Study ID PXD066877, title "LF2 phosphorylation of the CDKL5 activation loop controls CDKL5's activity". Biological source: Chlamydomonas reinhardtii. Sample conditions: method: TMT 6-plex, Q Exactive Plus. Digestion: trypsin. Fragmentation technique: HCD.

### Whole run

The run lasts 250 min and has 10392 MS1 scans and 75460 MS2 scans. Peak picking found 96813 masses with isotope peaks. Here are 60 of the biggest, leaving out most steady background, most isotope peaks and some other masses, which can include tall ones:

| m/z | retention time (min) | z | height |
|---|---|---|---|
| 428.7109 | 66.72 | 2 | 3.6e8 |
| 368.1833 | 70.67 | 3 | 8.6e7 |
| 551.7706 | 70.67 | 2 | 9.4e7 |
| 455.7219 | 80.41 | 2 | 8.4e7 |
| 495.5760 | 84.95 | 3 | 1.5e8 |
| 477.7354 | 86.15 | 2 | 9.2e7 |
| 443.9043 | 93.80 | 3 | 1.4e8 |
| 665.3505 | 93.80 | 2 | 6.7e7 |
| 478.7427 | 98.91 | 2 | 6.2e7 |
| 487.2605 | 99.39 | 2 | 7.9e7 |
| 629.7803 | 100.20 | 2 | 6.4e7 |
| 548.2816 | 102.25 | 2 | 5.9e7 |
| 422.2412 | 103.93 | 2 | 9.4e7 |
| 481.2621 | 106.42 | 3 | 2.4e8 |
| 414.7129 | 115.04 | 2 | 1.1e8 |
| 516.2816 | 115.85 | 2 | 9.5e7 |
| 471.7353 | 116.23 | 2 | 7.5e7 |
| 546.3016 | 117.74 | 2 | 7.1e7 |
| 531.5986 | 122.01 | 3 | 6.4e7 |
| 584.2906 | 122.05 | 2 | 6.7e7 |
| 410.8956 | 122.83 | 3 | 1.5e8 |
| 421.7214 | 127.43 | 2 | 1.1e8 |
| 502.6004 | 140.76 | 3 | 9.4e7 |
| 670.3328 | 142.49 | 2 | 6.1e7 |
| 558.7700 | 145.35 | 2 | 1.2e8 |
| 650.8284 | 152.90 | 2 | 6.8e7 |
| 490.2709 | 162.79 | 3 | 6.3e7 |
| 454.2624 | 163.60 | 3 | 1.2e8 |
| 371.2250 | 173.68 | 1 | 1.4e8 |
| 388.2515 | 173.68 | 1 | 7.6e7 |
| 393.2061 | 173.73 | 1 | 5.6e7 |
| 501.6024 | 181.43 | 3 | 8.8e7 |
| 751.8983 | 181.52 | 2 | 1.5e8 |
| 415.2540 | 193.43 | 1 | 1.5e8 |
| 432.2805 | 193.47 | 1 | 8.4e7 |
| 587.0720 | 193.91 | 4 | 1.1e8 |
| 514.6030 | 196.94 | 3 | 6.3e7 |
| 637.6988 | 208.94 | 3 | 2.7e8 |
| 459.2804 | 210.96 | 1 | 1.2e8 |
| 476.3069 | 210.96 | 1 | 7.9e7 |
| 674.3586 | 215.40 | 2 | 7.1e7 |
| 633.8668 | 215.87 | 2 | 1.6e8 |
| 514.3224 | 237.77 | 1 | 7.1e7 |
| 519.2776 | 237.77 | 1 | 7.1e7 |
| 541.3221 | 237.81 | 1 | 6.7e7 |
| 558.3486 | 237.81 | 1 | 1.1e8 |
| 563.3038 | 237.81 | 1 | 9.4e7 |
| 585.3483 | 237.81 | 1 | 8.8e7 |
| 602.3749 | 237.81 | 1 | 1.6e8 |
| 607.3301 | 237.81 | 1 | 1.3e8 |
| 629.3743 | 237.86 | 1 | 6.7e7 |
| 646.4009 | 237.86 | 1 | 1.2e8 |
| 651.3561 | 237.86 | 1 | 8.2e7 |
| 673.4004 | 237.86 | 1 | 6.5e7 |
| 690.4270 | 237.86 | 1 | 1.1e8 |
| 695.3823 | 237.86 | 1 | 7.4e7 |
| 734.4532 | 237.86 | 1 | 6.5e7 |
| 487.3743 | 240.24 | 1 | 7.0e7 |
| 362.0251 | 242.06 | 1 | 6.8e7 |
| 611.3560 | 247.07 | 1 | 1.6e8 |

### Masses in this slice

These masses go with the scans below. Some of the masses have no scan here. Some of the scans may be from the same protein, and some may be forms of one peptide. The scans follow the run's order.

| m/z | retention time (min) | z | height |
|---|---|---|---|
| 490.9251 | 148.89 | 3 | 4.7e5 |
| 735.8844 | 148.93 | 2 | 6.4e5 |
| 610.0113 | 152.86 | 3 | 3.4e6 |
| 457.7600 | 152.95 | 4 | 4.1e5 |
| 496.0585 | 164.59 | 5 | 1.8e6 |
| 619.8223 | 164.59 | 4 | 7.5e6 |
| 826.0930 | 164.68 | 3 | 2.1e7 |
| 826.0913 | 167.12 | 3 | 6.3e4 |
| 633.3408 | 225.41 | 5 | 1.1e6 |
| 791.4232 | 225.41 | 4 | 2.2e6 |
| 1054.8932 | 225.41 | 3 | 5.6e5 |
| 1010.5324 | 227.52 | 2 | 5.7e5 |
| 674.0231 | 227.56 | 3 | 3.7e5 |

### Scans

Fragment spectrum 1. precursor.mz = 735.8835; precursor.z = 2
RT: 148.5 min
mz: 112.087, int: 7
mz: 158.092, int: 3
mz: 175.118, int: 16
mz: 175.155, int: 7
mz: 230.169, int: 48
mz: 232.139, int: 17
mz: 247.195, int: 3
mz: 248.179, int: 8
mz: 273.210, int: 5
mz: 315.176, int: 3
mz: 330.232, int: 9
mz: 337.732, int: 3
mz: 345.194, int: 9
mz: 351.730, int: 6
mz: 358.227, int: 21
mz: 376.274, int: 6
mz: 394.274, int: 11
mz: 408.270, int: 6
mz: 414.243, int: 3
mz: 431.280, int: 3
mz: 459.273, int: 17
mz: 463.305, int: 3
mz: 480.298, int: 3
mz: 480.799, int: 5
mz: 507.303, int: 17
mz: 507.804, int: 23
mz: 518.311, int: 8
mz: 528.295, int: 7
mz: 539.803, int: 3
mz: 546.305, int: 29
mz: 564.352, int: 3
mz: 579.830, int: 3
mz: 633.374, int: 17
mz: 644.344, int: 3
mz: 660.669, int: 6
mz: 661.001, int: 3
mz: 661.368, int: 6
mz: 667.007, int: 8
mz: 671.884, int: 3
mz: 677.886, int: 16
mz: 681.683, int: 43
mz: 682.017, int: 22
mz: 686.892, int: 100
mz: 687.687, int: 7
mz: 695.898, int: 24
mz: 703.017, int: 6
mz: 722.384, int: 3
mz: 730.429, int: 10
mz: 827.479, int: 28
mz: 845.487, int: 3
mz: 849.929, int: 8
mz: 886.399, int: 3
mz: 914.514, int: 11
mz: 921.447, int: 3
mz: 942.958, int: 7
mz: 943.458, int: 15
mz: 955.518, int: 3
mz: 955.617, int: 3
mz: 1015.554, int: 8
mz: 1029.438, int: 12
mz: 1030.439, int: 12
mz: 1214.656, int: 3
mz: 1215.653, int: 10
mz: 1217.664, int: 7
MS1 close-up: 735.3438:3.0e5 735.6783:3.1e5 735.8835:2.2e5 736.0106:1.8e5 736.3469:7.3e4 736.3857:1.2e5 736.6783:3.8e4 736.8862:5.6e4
Annotated peaks: 686.892: parent-98(2+); 230.169: cleaved tag; 546.305: b3; 827.479: y6-98; 358.227: b1; 633.374: y4-98; 459.273: b2; 914.514: y7-98; 730.429: y5-98; 330.232: a1; 1015.554: y8-98; 518.311: a3; 528.295: b3-18; 376.274: y1; 463.305: y2; 564.352: y3; 414.243: y6-98(2+); 431.280: a2
Matches:
#1 [+229.1629]-QTSPPS[+79.9663]TSK[+229.1629]	highly likely, 95%

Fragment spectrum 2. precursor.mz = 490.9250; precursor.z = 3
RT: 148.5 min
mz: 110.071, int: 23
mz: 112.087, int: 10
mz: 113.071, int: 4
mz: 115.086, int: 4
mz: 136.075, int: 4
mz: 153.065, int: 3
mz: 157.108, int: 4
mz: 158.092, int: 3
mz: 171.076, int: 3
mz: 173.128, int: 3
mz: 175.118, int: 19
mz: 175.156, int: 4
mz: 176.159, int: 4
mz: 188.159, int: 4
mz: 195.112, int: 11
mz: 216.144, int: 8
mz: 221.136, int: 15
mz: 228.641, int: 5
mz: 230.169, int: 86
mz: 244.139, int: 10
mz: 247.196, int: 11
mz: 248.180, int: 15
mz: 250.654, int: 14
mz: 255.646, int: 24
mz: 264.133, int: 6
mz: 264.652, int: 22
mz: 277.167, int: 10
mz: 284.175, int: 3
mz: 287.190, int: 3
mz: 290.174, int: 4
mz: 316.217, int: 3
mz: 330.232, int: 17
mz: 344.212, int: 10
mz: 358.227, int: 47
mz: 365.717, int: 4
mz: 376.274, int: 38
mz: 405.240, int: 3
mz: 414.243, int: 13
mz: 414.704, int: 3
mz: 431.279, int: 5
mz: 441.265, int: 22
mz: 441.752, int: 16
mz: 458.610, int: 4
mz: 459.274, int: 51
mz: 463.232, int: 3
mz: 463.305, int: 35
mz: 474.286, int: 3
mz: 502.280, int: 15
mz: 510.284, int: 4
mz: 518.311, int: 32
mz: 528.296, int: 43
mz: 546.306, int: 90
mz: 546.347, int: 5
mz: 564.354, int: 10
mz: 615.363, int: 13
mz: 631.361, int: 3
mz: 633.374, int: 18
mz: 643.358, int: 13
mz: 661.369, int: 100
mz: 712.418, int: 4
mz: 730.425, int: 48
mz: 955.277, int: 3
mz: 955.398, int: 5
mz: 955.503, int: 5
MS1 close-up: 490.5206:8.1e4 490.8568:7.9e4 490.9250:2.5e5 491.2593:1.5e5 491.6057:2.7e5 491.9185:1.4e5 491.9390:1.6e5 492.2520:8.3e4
Same neutral mass as scan 1, in a different charge state and at about the same time. Shared peaks include scan 1's b1, b2, b3, y1, y2 and y3.
Annotated peaks: 546.306: b3; 230.169: cleaved tag; 459.274: b2; 730.425: y5-98; 358.227: b1; 528.296: b3-18; 376.274: y1; 463.305: y2; 518.311: a3; 441.265: b2-18; 633.374: y4-98; 330.232: a1; 414.243: y6-98(2+); 643.358: b4; 615.363: a4; 195.112: int PP; 564.354: y3; 431.279: a2; 546.347: y3-18; 365.717: y5-98(2+); 463.232: y6(2+); 414.704: y5(2+)
Matches:
#1 [+229.1629]-QTSPPS[+79.9663]TSK[+229.1629]	highly likely, 95%

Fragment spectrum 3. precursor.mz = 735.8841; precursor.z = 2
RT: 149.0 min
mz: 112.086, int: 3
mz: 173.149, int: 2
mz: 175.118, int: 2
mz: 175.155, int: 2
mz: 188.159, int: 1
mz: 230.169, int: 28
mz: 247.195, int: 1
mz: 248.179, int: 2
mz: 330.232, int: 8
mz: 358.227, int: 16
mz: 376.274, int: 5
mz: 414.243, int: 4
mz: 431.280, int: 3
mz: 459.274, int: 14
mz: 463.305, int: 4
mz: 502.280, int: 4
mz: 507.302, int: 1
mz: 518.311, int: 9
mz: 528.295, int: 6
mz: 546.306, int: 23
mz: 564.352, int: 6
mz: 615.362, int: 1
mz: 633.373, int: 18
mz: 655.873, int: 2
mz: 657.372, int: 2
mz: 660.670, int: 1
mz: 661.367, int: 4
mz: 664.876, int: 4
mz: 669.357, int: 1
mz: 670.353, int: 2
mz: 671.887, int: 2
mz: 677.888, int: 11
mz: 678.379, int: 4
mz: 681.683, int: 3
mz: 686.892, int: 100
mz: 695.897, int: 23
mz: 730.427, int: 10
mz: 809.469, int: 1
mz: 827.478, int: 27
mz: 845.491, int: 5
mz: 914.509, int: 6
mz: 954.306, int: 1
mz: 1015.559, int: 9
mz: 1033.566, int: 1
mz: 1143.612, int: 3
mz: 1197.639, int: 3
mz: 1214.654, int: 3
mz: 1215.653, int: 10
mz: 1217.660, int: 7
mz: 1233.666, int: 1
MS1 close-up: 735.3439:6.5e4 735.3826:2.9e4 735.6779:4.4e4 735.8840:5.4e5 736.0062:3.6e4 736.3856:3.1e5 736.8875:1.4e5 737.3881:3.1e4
Same neutral mass as scan 2, at another charge and at about the same time. Recurring here: that scan's b1, b2, b3, y1, y2 and y3.
Annotated peaks: 686.892: parent-98(2+); 230.169: cleaved tag; 827.478: y6-98; 546.306: b3; 633.373: y4-98; 358.227: b1; 459.274: b2; 730.427: y5-98; 518.311: a3; 1015.559: y8-98; 330.232: a1; 914.509: y7-98; 528.295: b3-18; 564.352: y3; 376.274: y1; 414.243: y6-98(2+); 463.305: y2; 431.280: a2
Matches:
#1 [+229.1629]-QTSPPS[+79.9663]TSK[+229.1629]	highly likely, 95%

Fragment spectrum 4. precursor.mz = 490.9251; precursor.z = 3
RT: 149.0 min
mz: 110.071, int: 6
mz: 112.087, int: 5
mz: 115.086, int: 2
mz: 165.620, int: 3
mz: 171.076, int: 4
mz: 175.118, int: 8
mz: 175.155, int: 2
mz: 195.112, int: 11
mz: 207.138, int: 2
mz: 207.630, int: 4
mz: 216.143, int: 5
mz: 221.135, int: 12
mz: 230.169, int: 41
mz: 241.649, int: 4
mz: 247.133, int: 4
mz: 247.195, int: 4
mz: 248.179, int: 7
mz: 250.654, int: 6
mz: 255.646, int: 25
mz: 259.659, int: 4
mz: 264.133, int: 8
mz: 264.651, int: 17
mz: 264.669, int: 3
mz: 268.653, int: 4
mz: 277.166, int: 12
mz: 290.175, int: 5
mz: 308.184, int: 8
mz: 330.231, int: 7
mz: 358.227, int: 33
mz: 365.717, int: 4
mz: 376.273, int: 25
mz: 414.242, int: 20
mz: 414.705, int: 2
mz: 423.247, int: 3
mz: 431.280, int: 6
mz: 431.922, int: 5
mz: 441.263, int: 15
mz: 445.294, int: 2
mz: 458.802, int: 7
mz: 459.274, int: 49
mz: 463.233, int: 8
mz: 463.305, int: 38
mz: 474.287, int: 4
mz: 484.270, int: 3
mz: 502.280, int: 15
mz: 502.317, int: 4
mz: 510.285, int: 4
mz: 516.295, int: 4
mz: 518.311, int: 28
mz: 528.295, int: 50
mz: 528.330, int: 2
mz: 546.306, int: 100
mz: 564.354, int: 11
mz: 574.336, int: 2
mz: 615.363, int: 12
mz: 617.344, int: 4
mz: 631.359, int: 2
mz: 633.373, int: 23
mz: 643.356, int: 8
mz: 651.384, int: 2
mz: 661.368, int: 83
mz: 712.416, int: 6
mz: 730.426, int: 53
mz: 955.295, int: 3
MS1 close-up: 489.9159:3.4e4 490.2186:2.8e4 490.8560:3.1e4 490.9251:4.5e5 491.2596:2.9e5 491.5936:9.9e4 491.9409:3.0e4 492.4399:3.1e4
Same neutral mass as scan 3, in a different charge state and at about the same time. The peaks in common include scan 3's b1, b2, b3, y1, y2 and y3.
Annotated peaks: 546.306: b3; 730.426: y5-98; 528.295: b3-18; 459.274: b2; 230.169: cleaved tag; 463.305: y2; 358.227: b1; 518.311: a3; 376.273: y1; 633.373: y4-98; 414.242: y6-98(2+); 441.263: b2-18; 615.363: a4; 195.112: int PP; 564.354: y3; 463.233: y6(2+); 643.356: b4; 330.231: a1; 431.280: a2; 365.717: y5-98(2+); 445.294: y2-18; 414.705: y5(2+)
Matches:
#1 [+229.1629]-QTSPPS[+79.9663]TSK[+229.1629]	highly likely, 95%

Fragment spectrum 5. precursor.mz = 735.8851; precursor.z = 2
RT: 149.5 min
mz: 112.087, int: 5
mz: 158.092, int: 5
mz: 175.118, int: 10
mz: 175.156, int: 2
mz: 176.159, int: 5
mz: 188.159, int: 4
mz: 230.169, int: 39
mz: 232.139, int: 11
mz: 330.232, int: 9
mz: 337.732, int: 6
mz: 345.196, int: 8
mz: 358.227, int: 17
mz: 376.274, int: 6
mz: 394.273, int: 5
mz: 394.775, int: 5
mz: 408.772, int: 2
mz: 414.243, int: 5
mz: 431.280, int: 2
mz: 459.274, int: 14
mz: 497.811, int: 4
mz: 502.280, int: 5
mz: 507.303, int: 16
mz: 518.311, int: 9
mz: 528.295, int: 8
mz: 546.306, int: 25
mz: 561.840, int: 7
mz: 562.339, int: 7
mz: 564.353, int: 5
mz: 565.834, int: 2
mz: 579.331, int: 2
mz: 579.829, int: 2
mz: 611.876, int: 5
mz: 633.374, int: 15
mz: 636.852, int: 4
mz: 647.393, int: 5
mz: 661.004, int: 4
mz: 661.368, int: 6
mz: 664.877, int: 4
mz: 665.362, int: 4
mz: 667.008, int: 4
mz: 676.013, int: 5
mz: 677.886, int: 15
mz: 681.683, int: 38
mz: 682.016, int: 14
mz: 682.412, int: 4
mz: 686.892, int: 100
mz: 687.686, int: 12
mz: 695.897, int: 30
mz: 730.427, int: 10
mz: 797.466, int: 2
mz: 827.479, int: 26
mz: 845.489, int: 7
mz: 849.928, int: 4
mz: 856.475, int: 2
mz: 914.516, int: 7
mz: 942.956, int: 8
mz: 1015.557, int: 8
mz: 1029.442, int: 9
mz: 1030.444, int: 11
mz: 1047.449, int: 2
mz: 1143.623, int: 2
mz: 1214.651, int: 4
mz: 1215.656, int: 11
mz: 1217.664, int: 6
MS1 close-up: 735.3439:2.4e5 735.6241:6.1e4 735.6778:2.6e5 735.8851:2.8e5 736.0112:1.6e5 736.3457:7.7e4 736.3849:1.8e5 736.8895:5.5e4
Same precursor as scan 3. The peaks in common include that scan's b1, b2, b3, y1 and y3.
Annotated peaks: 686.892: parent-98(2+); 230.169: cleaved tag; 827.479: y6-98; 546.306: b3; 358.227: b1; 633.374: y4-98; 459.274: b2; 730.427: y5-98; 330.232: a1; 518.311: a3; 1015.557: y8-98; 528.295: b3-18; 914.516: y7-98; 376.274: y1; 414.243: y6-98(2+); 564.353: y3; 431.280: a2
Matches:
#1 [+229.1629]-QTSPPS[+79.9663]TSK[+229.1629]	highly likely, 95%

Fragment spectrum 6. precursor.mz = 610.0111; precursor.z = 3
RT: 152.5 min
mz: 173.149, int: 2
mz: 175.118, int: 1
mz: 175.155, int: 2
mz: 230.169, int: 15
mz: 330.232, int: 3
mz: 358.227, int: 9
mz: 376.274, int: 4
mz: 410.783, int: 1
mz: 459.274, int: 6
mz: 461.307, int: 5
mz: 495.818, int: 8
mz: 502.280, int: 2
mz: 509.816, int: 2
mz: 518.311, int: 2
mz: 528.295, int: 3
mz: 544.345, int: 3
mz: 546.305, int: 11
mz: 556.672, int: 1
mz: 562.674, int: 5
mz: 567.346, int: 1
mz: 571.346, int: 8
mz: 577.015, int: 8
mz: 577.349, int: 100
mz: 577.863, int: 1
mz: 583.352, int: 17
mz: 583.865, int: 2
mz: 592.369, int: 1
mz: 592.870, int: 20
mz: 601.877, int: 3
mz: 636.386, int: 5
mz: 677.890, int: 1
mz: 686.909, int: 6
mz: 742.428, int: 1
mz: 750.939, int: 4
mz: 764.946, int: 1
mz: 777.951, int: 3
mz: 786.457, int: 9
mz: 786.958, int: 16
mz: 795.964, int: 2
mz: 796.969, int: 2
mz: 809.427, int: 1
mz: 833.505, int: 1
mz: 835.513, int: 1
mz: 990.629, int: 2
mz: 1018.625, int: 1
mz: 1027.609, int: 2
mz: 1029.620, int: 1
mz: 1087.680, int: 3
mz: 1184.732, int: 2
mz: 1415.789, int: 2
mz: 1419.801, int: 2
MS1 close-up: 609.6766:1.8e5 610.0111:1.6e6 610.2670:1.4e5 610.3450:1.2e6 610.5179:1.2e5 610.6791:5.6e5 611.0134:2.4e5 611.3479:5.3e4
Against scan 5, this peptide measures about 357.26 Da heavier. Shared peaks include scan 5's b1, b2, b3 and y1.
Annotated peaks: 577.349: parent-98(3+); 592.870: y7-98(2+); 230.169: cleaved tag; 546.305: b3; 358.227: b1; 495.818: y5-98(2+); 686.909: y9-98(2+); 459.274: b2; 636.386: y8-98(2+); 461.307: y4(2+); 376.274: y1; 1087.680: y6-98; 330.232: a1; 528.295: b3-18; 544.345: y6-98(2+); 990.629: y5-98; 518.311: a3; 1184.732: y7-98; 410.783: y3(2+); 677.890: b9-98(2+); 809.427: b6-98
Matches:
#1 [+229.1629]-QTSPPS[+79.9663]TSK[+229.1629]K[+229.1629]	highly likely, 95%

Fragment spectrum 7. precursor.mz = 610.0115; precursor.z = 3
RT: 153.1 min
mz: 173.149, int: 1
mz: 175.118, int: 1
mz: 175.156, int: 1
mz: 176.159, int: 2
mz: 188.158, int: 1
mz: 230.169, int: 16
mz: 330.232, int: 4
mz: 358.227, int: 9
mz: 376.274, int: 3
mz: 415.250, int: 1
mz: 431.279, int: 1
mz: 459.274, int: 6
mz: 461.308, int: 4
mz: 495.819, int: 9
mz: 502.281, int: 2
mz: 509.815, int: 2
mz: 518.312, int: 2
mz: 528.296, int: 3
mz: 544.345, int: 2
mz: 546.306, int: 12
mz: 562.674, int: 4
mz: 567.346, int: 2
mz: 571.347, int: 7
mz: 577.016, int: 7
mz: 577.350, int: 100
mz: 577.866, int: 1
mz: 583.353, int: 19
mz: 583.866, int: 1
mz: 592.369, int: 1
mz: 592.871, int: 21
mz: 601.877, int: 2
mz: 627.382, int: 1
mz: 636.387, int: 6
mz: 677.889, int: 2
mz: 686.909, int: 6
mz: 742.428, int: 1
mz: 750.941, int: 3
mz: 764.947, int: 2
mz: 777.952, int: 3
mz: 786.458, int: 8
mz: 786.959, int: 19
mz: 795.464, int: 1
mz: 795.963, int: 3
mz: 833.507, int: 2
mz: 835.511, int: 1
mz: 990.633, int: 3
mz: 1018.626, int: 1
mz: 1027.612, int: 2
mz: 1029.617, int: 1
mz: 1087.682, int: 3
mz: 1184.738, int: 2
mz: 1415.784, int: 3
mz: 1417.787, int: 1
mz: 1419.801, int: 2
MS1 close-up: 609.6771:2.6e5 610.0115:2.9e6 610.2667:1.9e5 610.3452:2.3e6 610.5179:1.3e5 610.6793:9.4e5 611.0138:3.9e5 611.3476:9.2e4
The same precursor as scan 6. Recurring here: scan 6's b1, b2, b3, y1 and y4(2+).
Annotated peaks: 577.350: parent-98(3+); 592.871: y7-98(2+); 230.169: cleaved tag; 546.306: b3; 358.227: b1; 495.819: y5-98(2+); 686.909: y9-98(2+); 459.274: b2; 636.387: y8-98(2+); 461.308: y4(2+); 330.232: a1; 1087.682: y6-98; 528.296: b3-18; 376.274: y1; 990.633: y5-98; 518.312: a3; 544.345: y6-98(2+); 1184.738: y7-98; 677.889: b9-98(2+); 431.279: a2
Matches:
#1 [+229.1629]-QTSPPS[+79.9663]TSK[+229.1629]K[+229.1629]	highly likely, 85%
#2 [+229.1629]-QTSPPST[+79.9663]SK[+229.1629]K[+229.1629]	less likely, 10%
#3 [+229.1629]-QTSPPSTS[+79.9663]K[+229.1629]K[+229.1629]	less likely, 5%

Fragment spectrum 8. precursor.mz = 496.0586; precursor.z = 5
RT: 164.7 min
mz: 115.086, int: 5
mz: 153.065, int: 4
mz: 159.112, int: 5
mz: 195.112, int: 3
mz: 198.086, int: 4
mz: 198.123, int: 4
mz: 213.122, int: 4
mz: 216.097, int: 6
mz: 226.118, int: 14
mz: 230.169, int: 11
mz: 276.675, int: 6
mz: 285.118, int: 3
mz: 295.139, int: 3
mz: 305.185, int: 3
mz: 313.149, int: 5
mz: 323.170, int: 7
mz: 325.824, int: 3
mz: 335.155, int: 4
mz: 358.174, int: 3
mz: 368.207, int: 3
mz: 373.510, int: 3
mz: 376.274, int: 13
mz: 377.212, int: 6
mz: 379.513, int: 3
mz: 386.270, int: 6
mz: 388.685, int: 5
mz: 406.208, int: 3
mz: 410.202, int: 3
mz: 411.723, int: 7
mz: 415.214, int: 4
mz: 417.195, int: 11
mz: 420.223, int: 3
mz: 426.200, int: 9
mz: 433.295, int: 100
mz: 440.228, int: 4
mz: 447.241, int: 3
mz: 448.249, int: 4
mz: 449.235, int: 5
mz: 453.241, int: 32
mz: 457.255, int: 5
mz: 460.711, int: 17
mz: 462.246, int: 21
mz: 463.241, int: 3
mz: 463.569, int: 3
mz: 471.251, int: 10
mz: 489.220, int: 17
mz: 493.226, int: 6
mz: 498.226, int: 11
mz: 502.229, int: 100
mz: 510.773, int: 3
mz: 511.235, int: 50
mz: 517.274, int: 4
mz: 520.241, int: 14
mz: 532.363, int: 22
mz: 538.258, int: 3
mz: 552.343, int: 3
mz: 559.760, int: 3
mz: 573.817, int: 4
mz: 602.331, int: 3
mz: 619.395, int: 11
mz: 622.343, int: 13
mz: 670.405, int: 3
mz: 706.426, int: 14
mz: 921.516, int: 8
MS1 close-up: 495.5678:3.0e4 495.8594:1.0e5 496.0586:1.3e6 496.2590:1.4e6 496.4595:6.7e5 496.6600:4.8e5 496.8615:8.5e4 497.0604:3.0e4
Annotated peaks: 433.295: y2; 511.235: b8-18(2+); 532.363: y3; 460.711: b7-18(2+); 520.241: b8(2+); 226.118: int PQ; 706.426: y5; 622.343: y10(2+); 376.274: y1; 417.195: b6-18(2+); 619.395: y4; 230.169: cleaved tag; 471.251: b8-98(2+); 426.200: b6(2+); 921.516: y7; 323.170: int PPQ; 386.270: b1; 216.097: int QS; 276.675: b3-98(2+); 377.212: b6-98(2+); 313.149: int PQS; 388.685: b5-18(2+); 198.086: int QS-18; 198.123: int PQ-28; 573.817: y9(2+); 517.274: int PPPPQ; 195.112: int PP; 305.185: b4-98(2+); 538.258: int PPQSQ; 559.760: b9-18(2+); 410.202: int PPQS; 420.223: int PPPQ; 295.139: int PQS-18; 552.343: b3-98
Matches:
#1 [+229.1629]-RPS[+79.9663]GSGSTPPPPQSQSSVGK[+229.1629]	highly likely, 95%

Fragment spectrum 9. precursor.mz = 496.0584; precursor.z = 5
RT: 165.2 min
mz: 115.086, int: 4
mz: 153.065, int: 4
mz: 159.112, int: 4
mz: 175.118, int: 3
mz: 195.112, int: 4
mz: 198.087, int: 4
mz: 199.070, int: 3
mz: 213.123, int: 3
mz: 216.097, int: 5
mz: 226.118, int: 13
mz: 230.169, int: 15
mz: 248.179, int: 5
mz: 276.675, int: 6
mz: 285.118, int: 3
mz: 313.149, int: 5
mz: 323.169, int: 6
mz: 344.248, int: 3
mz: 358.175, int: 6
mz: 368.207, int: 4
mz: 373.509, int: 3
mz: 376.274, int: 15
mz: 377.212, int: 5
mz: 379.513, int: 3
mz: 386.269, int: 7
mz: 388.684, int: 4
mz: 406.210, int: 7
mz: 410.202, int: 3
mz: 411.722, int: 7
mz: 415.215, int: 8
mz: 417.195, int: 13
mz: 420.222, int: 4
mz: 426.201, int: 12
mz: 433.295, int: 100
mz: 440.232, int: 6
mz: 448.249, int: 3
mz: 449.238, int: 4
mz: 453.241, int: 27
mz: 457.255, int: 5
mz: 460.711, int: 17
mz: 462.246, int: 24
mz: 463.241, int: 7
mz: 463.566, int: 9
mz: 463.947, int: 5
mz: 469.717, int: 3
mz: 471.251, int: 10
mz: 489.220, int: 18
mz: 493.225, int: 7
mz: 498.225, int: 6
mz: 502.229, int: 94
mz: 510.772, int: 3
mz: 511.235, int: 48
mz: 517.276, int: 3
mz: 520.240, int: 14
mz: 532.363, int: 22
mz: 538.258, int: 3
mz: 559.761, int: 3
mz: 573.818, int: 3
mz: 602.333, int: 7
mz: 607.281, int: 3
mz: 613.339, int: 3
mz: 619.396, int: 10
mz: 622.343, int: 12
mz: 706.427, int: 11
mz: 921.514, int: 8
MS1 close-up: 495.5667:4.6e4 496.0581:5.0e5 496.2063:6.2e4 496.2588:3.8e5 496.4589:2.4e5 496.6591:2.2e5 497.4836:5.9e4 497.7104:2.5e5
Same precursor as scan 8. Shared peaks include that scan's y1, y2, y3, y4, y5, y7, y9(2+) and y10(2+).
Annotated peaks: 433.295: y2; 511.235: b8-18(2+); 532.363: y3; 460.711: b7-18(2+); 230.169: cleaved tag; 376.274: y1; 520.240: b8(2+); 417.195: b6-18(2+); 226.118: int PQ; 622.343: y10(2+); 426.201: b6(2+); 706.427: y5; 619.396: y4; 471.251: b8-98(2+); 921.514: y7; 386.269: b1; 276.675: b3-98(2+); 323.169: int PPQ; 216.097: int QS; 377.212: b6-98(2+); 313.149: int PQS; 195.112: int PP; 388.684: b5-18(2+); 198.087: int QS-18; 420.222: int PPPQ; 469.717: b7(2+); 517.276: int PPPPQ; 410.202: int PPQS; 613.339: y10-18(2+); 573.818: y9(2+); 538.258: int PPQSQ; 559.761: b9-18(2+)
Matches:
#1 [+229.1629]-RPS[+79.9663]GSGSTPPPPQSQSSVGK[+229.1629]	more likely than not, 80%
#2 [+229.1629]-RPSGS[+79.9663]GSTPPPPQSQSSVGK[+229.1629]	less likely, 15%

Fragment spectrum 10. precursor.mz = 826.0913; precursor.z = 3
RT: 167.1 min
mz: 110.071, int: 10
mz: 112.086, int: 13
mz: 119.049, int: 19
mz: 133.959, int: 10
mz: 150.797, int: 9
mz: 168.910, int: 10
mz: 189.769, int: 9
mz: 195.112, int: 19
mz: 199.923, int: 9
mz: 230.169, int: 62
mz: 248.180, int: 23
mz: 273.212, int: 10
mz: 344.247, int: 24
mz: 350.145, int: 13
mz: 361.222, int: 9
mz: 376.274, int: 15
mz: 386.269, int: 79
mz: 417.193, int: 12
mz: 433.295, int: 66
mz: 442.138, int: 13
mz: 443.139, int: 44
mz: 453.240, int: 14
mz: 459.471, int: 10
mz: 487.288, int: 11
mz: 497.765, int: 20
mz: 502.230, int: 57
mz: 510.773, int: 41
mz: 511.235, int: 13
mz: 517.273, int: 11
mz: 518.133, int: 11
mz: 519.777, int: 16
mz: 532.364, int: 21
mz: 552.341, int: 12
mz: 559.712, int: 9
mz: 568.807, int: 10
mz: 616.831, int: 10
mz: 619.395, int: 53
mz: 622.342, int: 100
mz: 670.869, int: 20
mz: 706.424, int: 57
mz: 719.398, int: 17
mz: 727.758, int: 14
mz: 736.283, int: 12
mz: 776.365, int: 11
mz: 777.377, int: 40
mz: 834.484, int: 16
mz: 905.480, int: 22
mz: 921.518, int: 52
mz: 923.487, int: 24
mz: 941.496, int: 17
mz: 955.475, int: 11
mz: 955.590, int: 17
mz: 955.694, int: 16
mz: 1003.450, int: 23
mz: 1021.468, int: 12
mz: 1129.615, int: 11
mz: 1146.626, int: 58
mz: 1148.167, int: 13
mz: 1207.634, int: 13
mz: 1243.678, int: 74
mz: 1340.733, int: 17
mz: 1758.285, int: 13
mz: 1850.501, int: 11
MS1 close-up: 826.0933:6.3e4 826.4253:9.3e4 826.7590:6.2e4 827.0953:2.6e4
Annotated peaks: 622.342: y10(2+); 386.269: b1; 1243.678: y10; 433.295: y2; 230.169: cleaved tag; 1146.626: y9; 706.424: y5; 619.395: y4; 921.518: y7; 532.364: y3; 670.869: y11(2+); 195.112: int PP; 1340.733: y11; 719.398: y12(2+); 941.496: b8-98; 834.484: y6; 519.777: b9-98(2+); 376.274: y1; 112.086: immonium R-17; 511.235: b8-18(2+); 552.341: b3-18; 1021.468: b8-18; 517.273: int PPPPQ; 616.831: b11-98(2+)
Matches:
#1 [+229.1629]-RPSGSGST[+79.9663]PPPPQSQSSVGK[+229.1629]	less likely, 35%
#2 [+229.1629]-RPS[+79.9663]GSGSTPPPPQSQSSVGK[+229.1629]	less likely, 30%
#3 [+229.1629]-RPSGS[+79.9663]GSTPPPPQSQSSVGK[+229.1629]	less likely, 20%
#4 [+229.1629]-RPSGSGS[+79.9663]TPPPPQSQSSVGK[+229.1629]	less likely, 15%

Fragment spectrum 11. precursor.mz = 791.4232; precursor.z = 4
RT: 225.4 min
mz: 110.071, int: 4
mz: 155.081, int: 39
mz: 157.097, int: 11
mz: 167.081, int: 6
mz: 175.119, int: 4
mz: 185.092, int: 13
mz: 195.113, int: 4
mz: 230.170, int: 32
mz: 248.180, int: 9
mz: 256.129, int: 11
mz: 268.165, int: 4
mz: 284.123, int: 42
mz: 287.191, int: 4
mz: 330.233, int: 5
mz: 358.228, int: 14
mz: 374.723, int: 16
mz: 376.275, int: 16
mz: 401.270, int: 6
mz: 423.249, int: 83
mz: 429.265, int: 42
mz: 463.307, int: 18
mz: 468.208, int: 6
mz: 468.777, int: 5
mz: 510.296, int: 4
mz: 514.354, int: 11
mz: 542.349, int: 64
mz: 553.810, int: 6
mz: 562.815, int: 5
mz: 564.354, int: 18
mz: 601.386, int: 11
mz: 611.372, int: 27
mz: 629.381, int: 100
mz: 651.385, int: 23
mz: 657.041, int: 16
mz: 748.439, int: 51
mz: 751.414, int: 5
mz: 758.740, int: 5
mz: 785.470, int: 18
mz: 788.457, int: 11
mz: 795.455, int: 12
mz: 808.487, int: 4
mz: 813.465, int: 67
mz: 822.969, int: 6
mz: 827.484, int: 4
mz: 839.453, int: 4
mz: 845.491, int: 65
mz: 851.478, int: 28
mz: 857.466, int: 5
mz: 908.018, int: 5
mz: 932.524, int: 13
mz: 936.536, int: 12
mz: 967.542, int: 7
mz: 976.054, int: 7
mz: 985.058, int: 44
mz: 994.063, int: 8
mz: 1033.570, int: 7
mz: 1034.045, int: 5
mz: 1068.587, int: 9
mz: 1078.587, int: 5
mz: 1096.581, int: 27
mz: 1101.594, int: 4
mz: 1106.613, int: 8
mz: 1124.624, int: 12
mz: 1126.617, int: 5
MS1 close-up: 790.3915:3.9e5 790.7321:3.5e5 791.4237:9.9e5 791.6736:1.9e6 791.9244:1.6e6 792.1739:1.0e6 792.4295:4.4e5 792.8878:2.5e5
Against scan 3, this peptide measures about 1691.91 Da heavier. The peaks in common include scan 3's y1, y2 and y3.
Annotated peaks: 629.381: b5; 423.249: y6(2+); 813.465: b7; 845.491: y6; 542.349: b4; 748.439: y5; 985.058: y16-98(2+); 429.265: b3; 284.123: int PGE; 155.081: int PG; 230.170: cleaved tag; 851.478: y13-98(2+); 1096.581: b10; 611.372: b5-18; 651.385: y4; 785.470: a7; 463.307: y2; 564.354: y3; 374.723: y5(2+); 376.275: y1; 358.228: b2; 932.524: y7; 185.092: int SP; 795.455: b7-18; 936.536: y15-98(2+); 788.457: y11(2+); 157.097: int SP-28; 601.386: a5; 514.354: a4; 1068.587: a10; 1033.570: y8; 967.542: b9; 401.270: a3; 468.208: int PSPGE; 167.081: int SP-18; 822.969: y12-98(2+); 1034.045: y16(2+); 1126.617: y19-98(2+); 330.233: a2; 908.018: y14-98(2+); 287.191: b1; 827.484: y6-18; 195.113: int PP; 268.165: int PGL
Matches:
#1 [+229.1629]-GAALSPSPGEPGLGS[+79.9663]GK[+229.1629]QTSPPSTSK[+229.1629]	almost certain, 98%

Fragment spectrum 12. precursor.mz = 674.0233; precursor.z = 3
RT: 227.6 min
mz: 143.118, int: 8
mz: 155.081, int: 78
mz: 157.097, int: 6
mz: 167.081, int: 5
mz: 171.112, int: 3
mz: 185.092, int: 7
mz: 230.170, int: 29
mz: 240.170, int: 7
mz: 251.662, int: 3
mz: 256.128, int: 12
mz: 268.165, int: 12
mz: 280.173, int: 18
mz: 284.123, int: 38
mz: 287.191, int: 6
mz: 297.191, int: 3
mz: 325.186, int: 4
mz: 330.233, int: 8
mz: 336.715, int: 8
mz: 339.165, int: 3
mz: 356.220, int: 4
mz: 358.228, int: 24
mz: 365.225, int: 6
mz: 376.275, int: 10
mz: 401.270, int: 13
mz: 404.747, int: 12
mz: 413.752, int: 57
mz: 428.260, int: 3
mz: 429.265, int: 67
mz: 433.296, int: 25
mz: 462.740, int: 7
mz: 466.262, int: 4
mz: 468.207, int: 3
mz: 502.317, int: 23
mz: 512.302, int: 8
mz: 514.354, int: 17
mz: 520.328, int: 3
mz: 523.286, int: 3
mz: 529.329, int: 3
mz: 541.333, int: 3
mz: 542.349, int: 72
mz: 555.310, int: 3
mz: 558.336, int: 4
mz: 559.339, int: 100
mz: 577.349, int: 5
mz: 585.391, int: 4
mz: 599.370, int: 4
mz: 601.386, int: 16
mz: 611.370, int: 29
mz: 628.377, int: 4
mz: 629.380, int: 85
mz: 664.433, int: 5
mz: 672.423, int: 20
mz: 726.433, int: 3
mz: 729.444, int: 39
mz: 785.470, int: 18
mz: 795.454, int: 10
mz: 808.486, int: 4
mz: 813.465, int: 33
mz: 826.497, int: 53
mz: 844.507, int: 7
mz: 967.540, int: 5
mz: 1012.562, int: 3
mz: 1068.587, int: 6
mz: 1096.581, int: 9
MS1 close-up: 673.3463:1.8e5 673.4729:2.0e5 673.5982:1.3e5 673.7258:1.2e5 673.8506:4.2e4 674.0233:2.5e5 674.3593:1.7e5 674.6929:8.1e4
Compared with scan 11, the neutral mass is about 1142.62 Da lighter. The peaks in common include scan 11's b2, b3, b4, b5, b7, b9, b10 and y1. Shifted by that mass, divided by the ion's charge: scan 11's y16(2+) to 462.740 (y7(2+) here).
Annotated peaks: 559.339: y4-98; 629.380: b5; 155.081: int PG; 542.349: b4; 429.265: b3; 413.752: y7-98(2+); 826.497: y7-98; 729.444: y6-98; 284.123: int PGE; 813.465: b7; 230.170: cleaved tag; 611.370: b5-18; 433.296: y2; 358.228: b2; 502.317: y3-98; 672.423: y5-98; 280.173: y4-98(2+); 785.470: a7; 514.354: a4; 601.386: a5; 401.270: a3; 268.165: int PGL; 795.454: b7-18; 376.275: y1; 1096.581: b10; 143.118: int GL-28; 330.233: a2; 336.715: y5-98(2+); 462.740: y7(2+); 185.092: int SP; 287.191: b1; 365.225: y6-98(2+); 1068.587: a10; 157.097: int SP-28; 167.081: int SP-18; 967.540: b9; 325.186: int PGLG; 726.433: b6; 251.662: y3-98(2+); 339.165: int PSPG; 555.310: y10-98(2+); 468.207: int PSPGE; 171.112: int GL; 1012.562: y9-98
Matches:
#1 [+229.1629]-GAALSPSPGEPGLGS[+79.9663]GK[+229.1629]	almost certain, 99%

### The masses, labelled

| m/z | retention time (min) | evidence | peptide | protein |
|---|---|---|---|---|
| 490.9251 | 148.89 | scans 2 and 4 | [+229.1629]-QTSPPS[+79.9663]TSK[+229.1629] | Importin subunit alpha (A0A2K3E1G3) |
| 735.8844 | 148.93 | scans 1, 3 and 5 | [+229.1629]-QTSPPS[+79.9663]TSK[+229.1629] | Importin subunit alpha (A0A2K3E1G3) |
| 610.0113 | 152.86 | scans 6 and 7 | [+229.1629]-QTSPPS[+79.9663]TSK[+229.1629]K[+229.1629] | Importin subunit alpha (A0A2K3E1G3) |
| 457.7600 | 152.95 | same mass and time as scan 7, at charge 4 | [+229.1629]-QTSPPS[+79.9663]TSK[+229.1629]K[+229.1629] (site uncertain) | Importin subunit alpha (A0A2K3E1G3) |
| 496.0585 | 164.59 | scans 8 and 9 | [+229.1629]-RPS[+79.9663]GSGSTPPPPQSQSSVGK[+229.1629] | Importin subunit alpha (A0A2K3E1G3) |
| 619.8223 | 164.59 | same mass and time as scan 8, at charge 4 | [+229.1629]-RPS[+79.9663]GSGSTPPPPQSQSSVGK[+229.1629] | Importin subunit alpha (A0A2K3E1G3) |
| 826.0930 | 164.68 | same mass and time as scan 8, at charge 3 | [+229.1629]-RPS[+79.9663]GSGSTPPPPQSQSSVGK[+229.1629] | Importin subunit alpha (A0A2K3E1G3) |
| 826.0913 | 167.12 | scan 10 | [+229.1629]-RPSGSGST[+79.9663]PPPPQSQSSVGK[+229.1629] (site uncertain) | Importin subunit alpha (A0A2K3E1G3) |
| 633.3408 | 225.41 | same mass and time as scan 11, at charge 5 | [+229.1629]-GAALSPSPGEPGLGS[+79.9663]GK[+229.1629]QTSPPSTSK[+229.1629] | Importin subunit alpha (A0A2K3E1G3) |
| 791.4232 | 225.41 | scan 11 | [+229.1629]-GAALSPSPGEPGLGS[+79.9663]GK[+229.1629]QTSPPSTSK[+229.1629] | Importin subunit alpha (A0A2K3E1G3) |
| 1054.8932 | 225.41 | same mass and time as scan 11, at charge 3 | [+229.1629]-GAALSPSPGEPGLGS[+79.9663]GK[+229.1629]QTSPPSTSK[+229.1629] | Importin subunit alpha (A0A2K3E1G3) |
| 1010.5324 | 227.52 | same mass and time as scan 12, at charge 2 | [+229.1629]-GAALSPSPGEPGLGS[+79.9663]GK[+229.1629] | Importin subunit alpha (A0A2K3E1G3) |
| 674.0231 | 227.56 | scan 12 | [+229.1629]-GAALSPSPGEPGLGS[+79.9663]GK[+229.1629] | Importin subunit alpha (A0A2K3E1G3) |

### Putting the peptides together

- Scans 1, 2, 3, 4, 5, 6, 7, 8, 9, 10, 11 and 12: 5 peptides of Importin subunit alpha (CHLRE_02g094350v5, A0A2K3E1G3). These scans cover residues 10-36 and 134-153 of its 721 residues.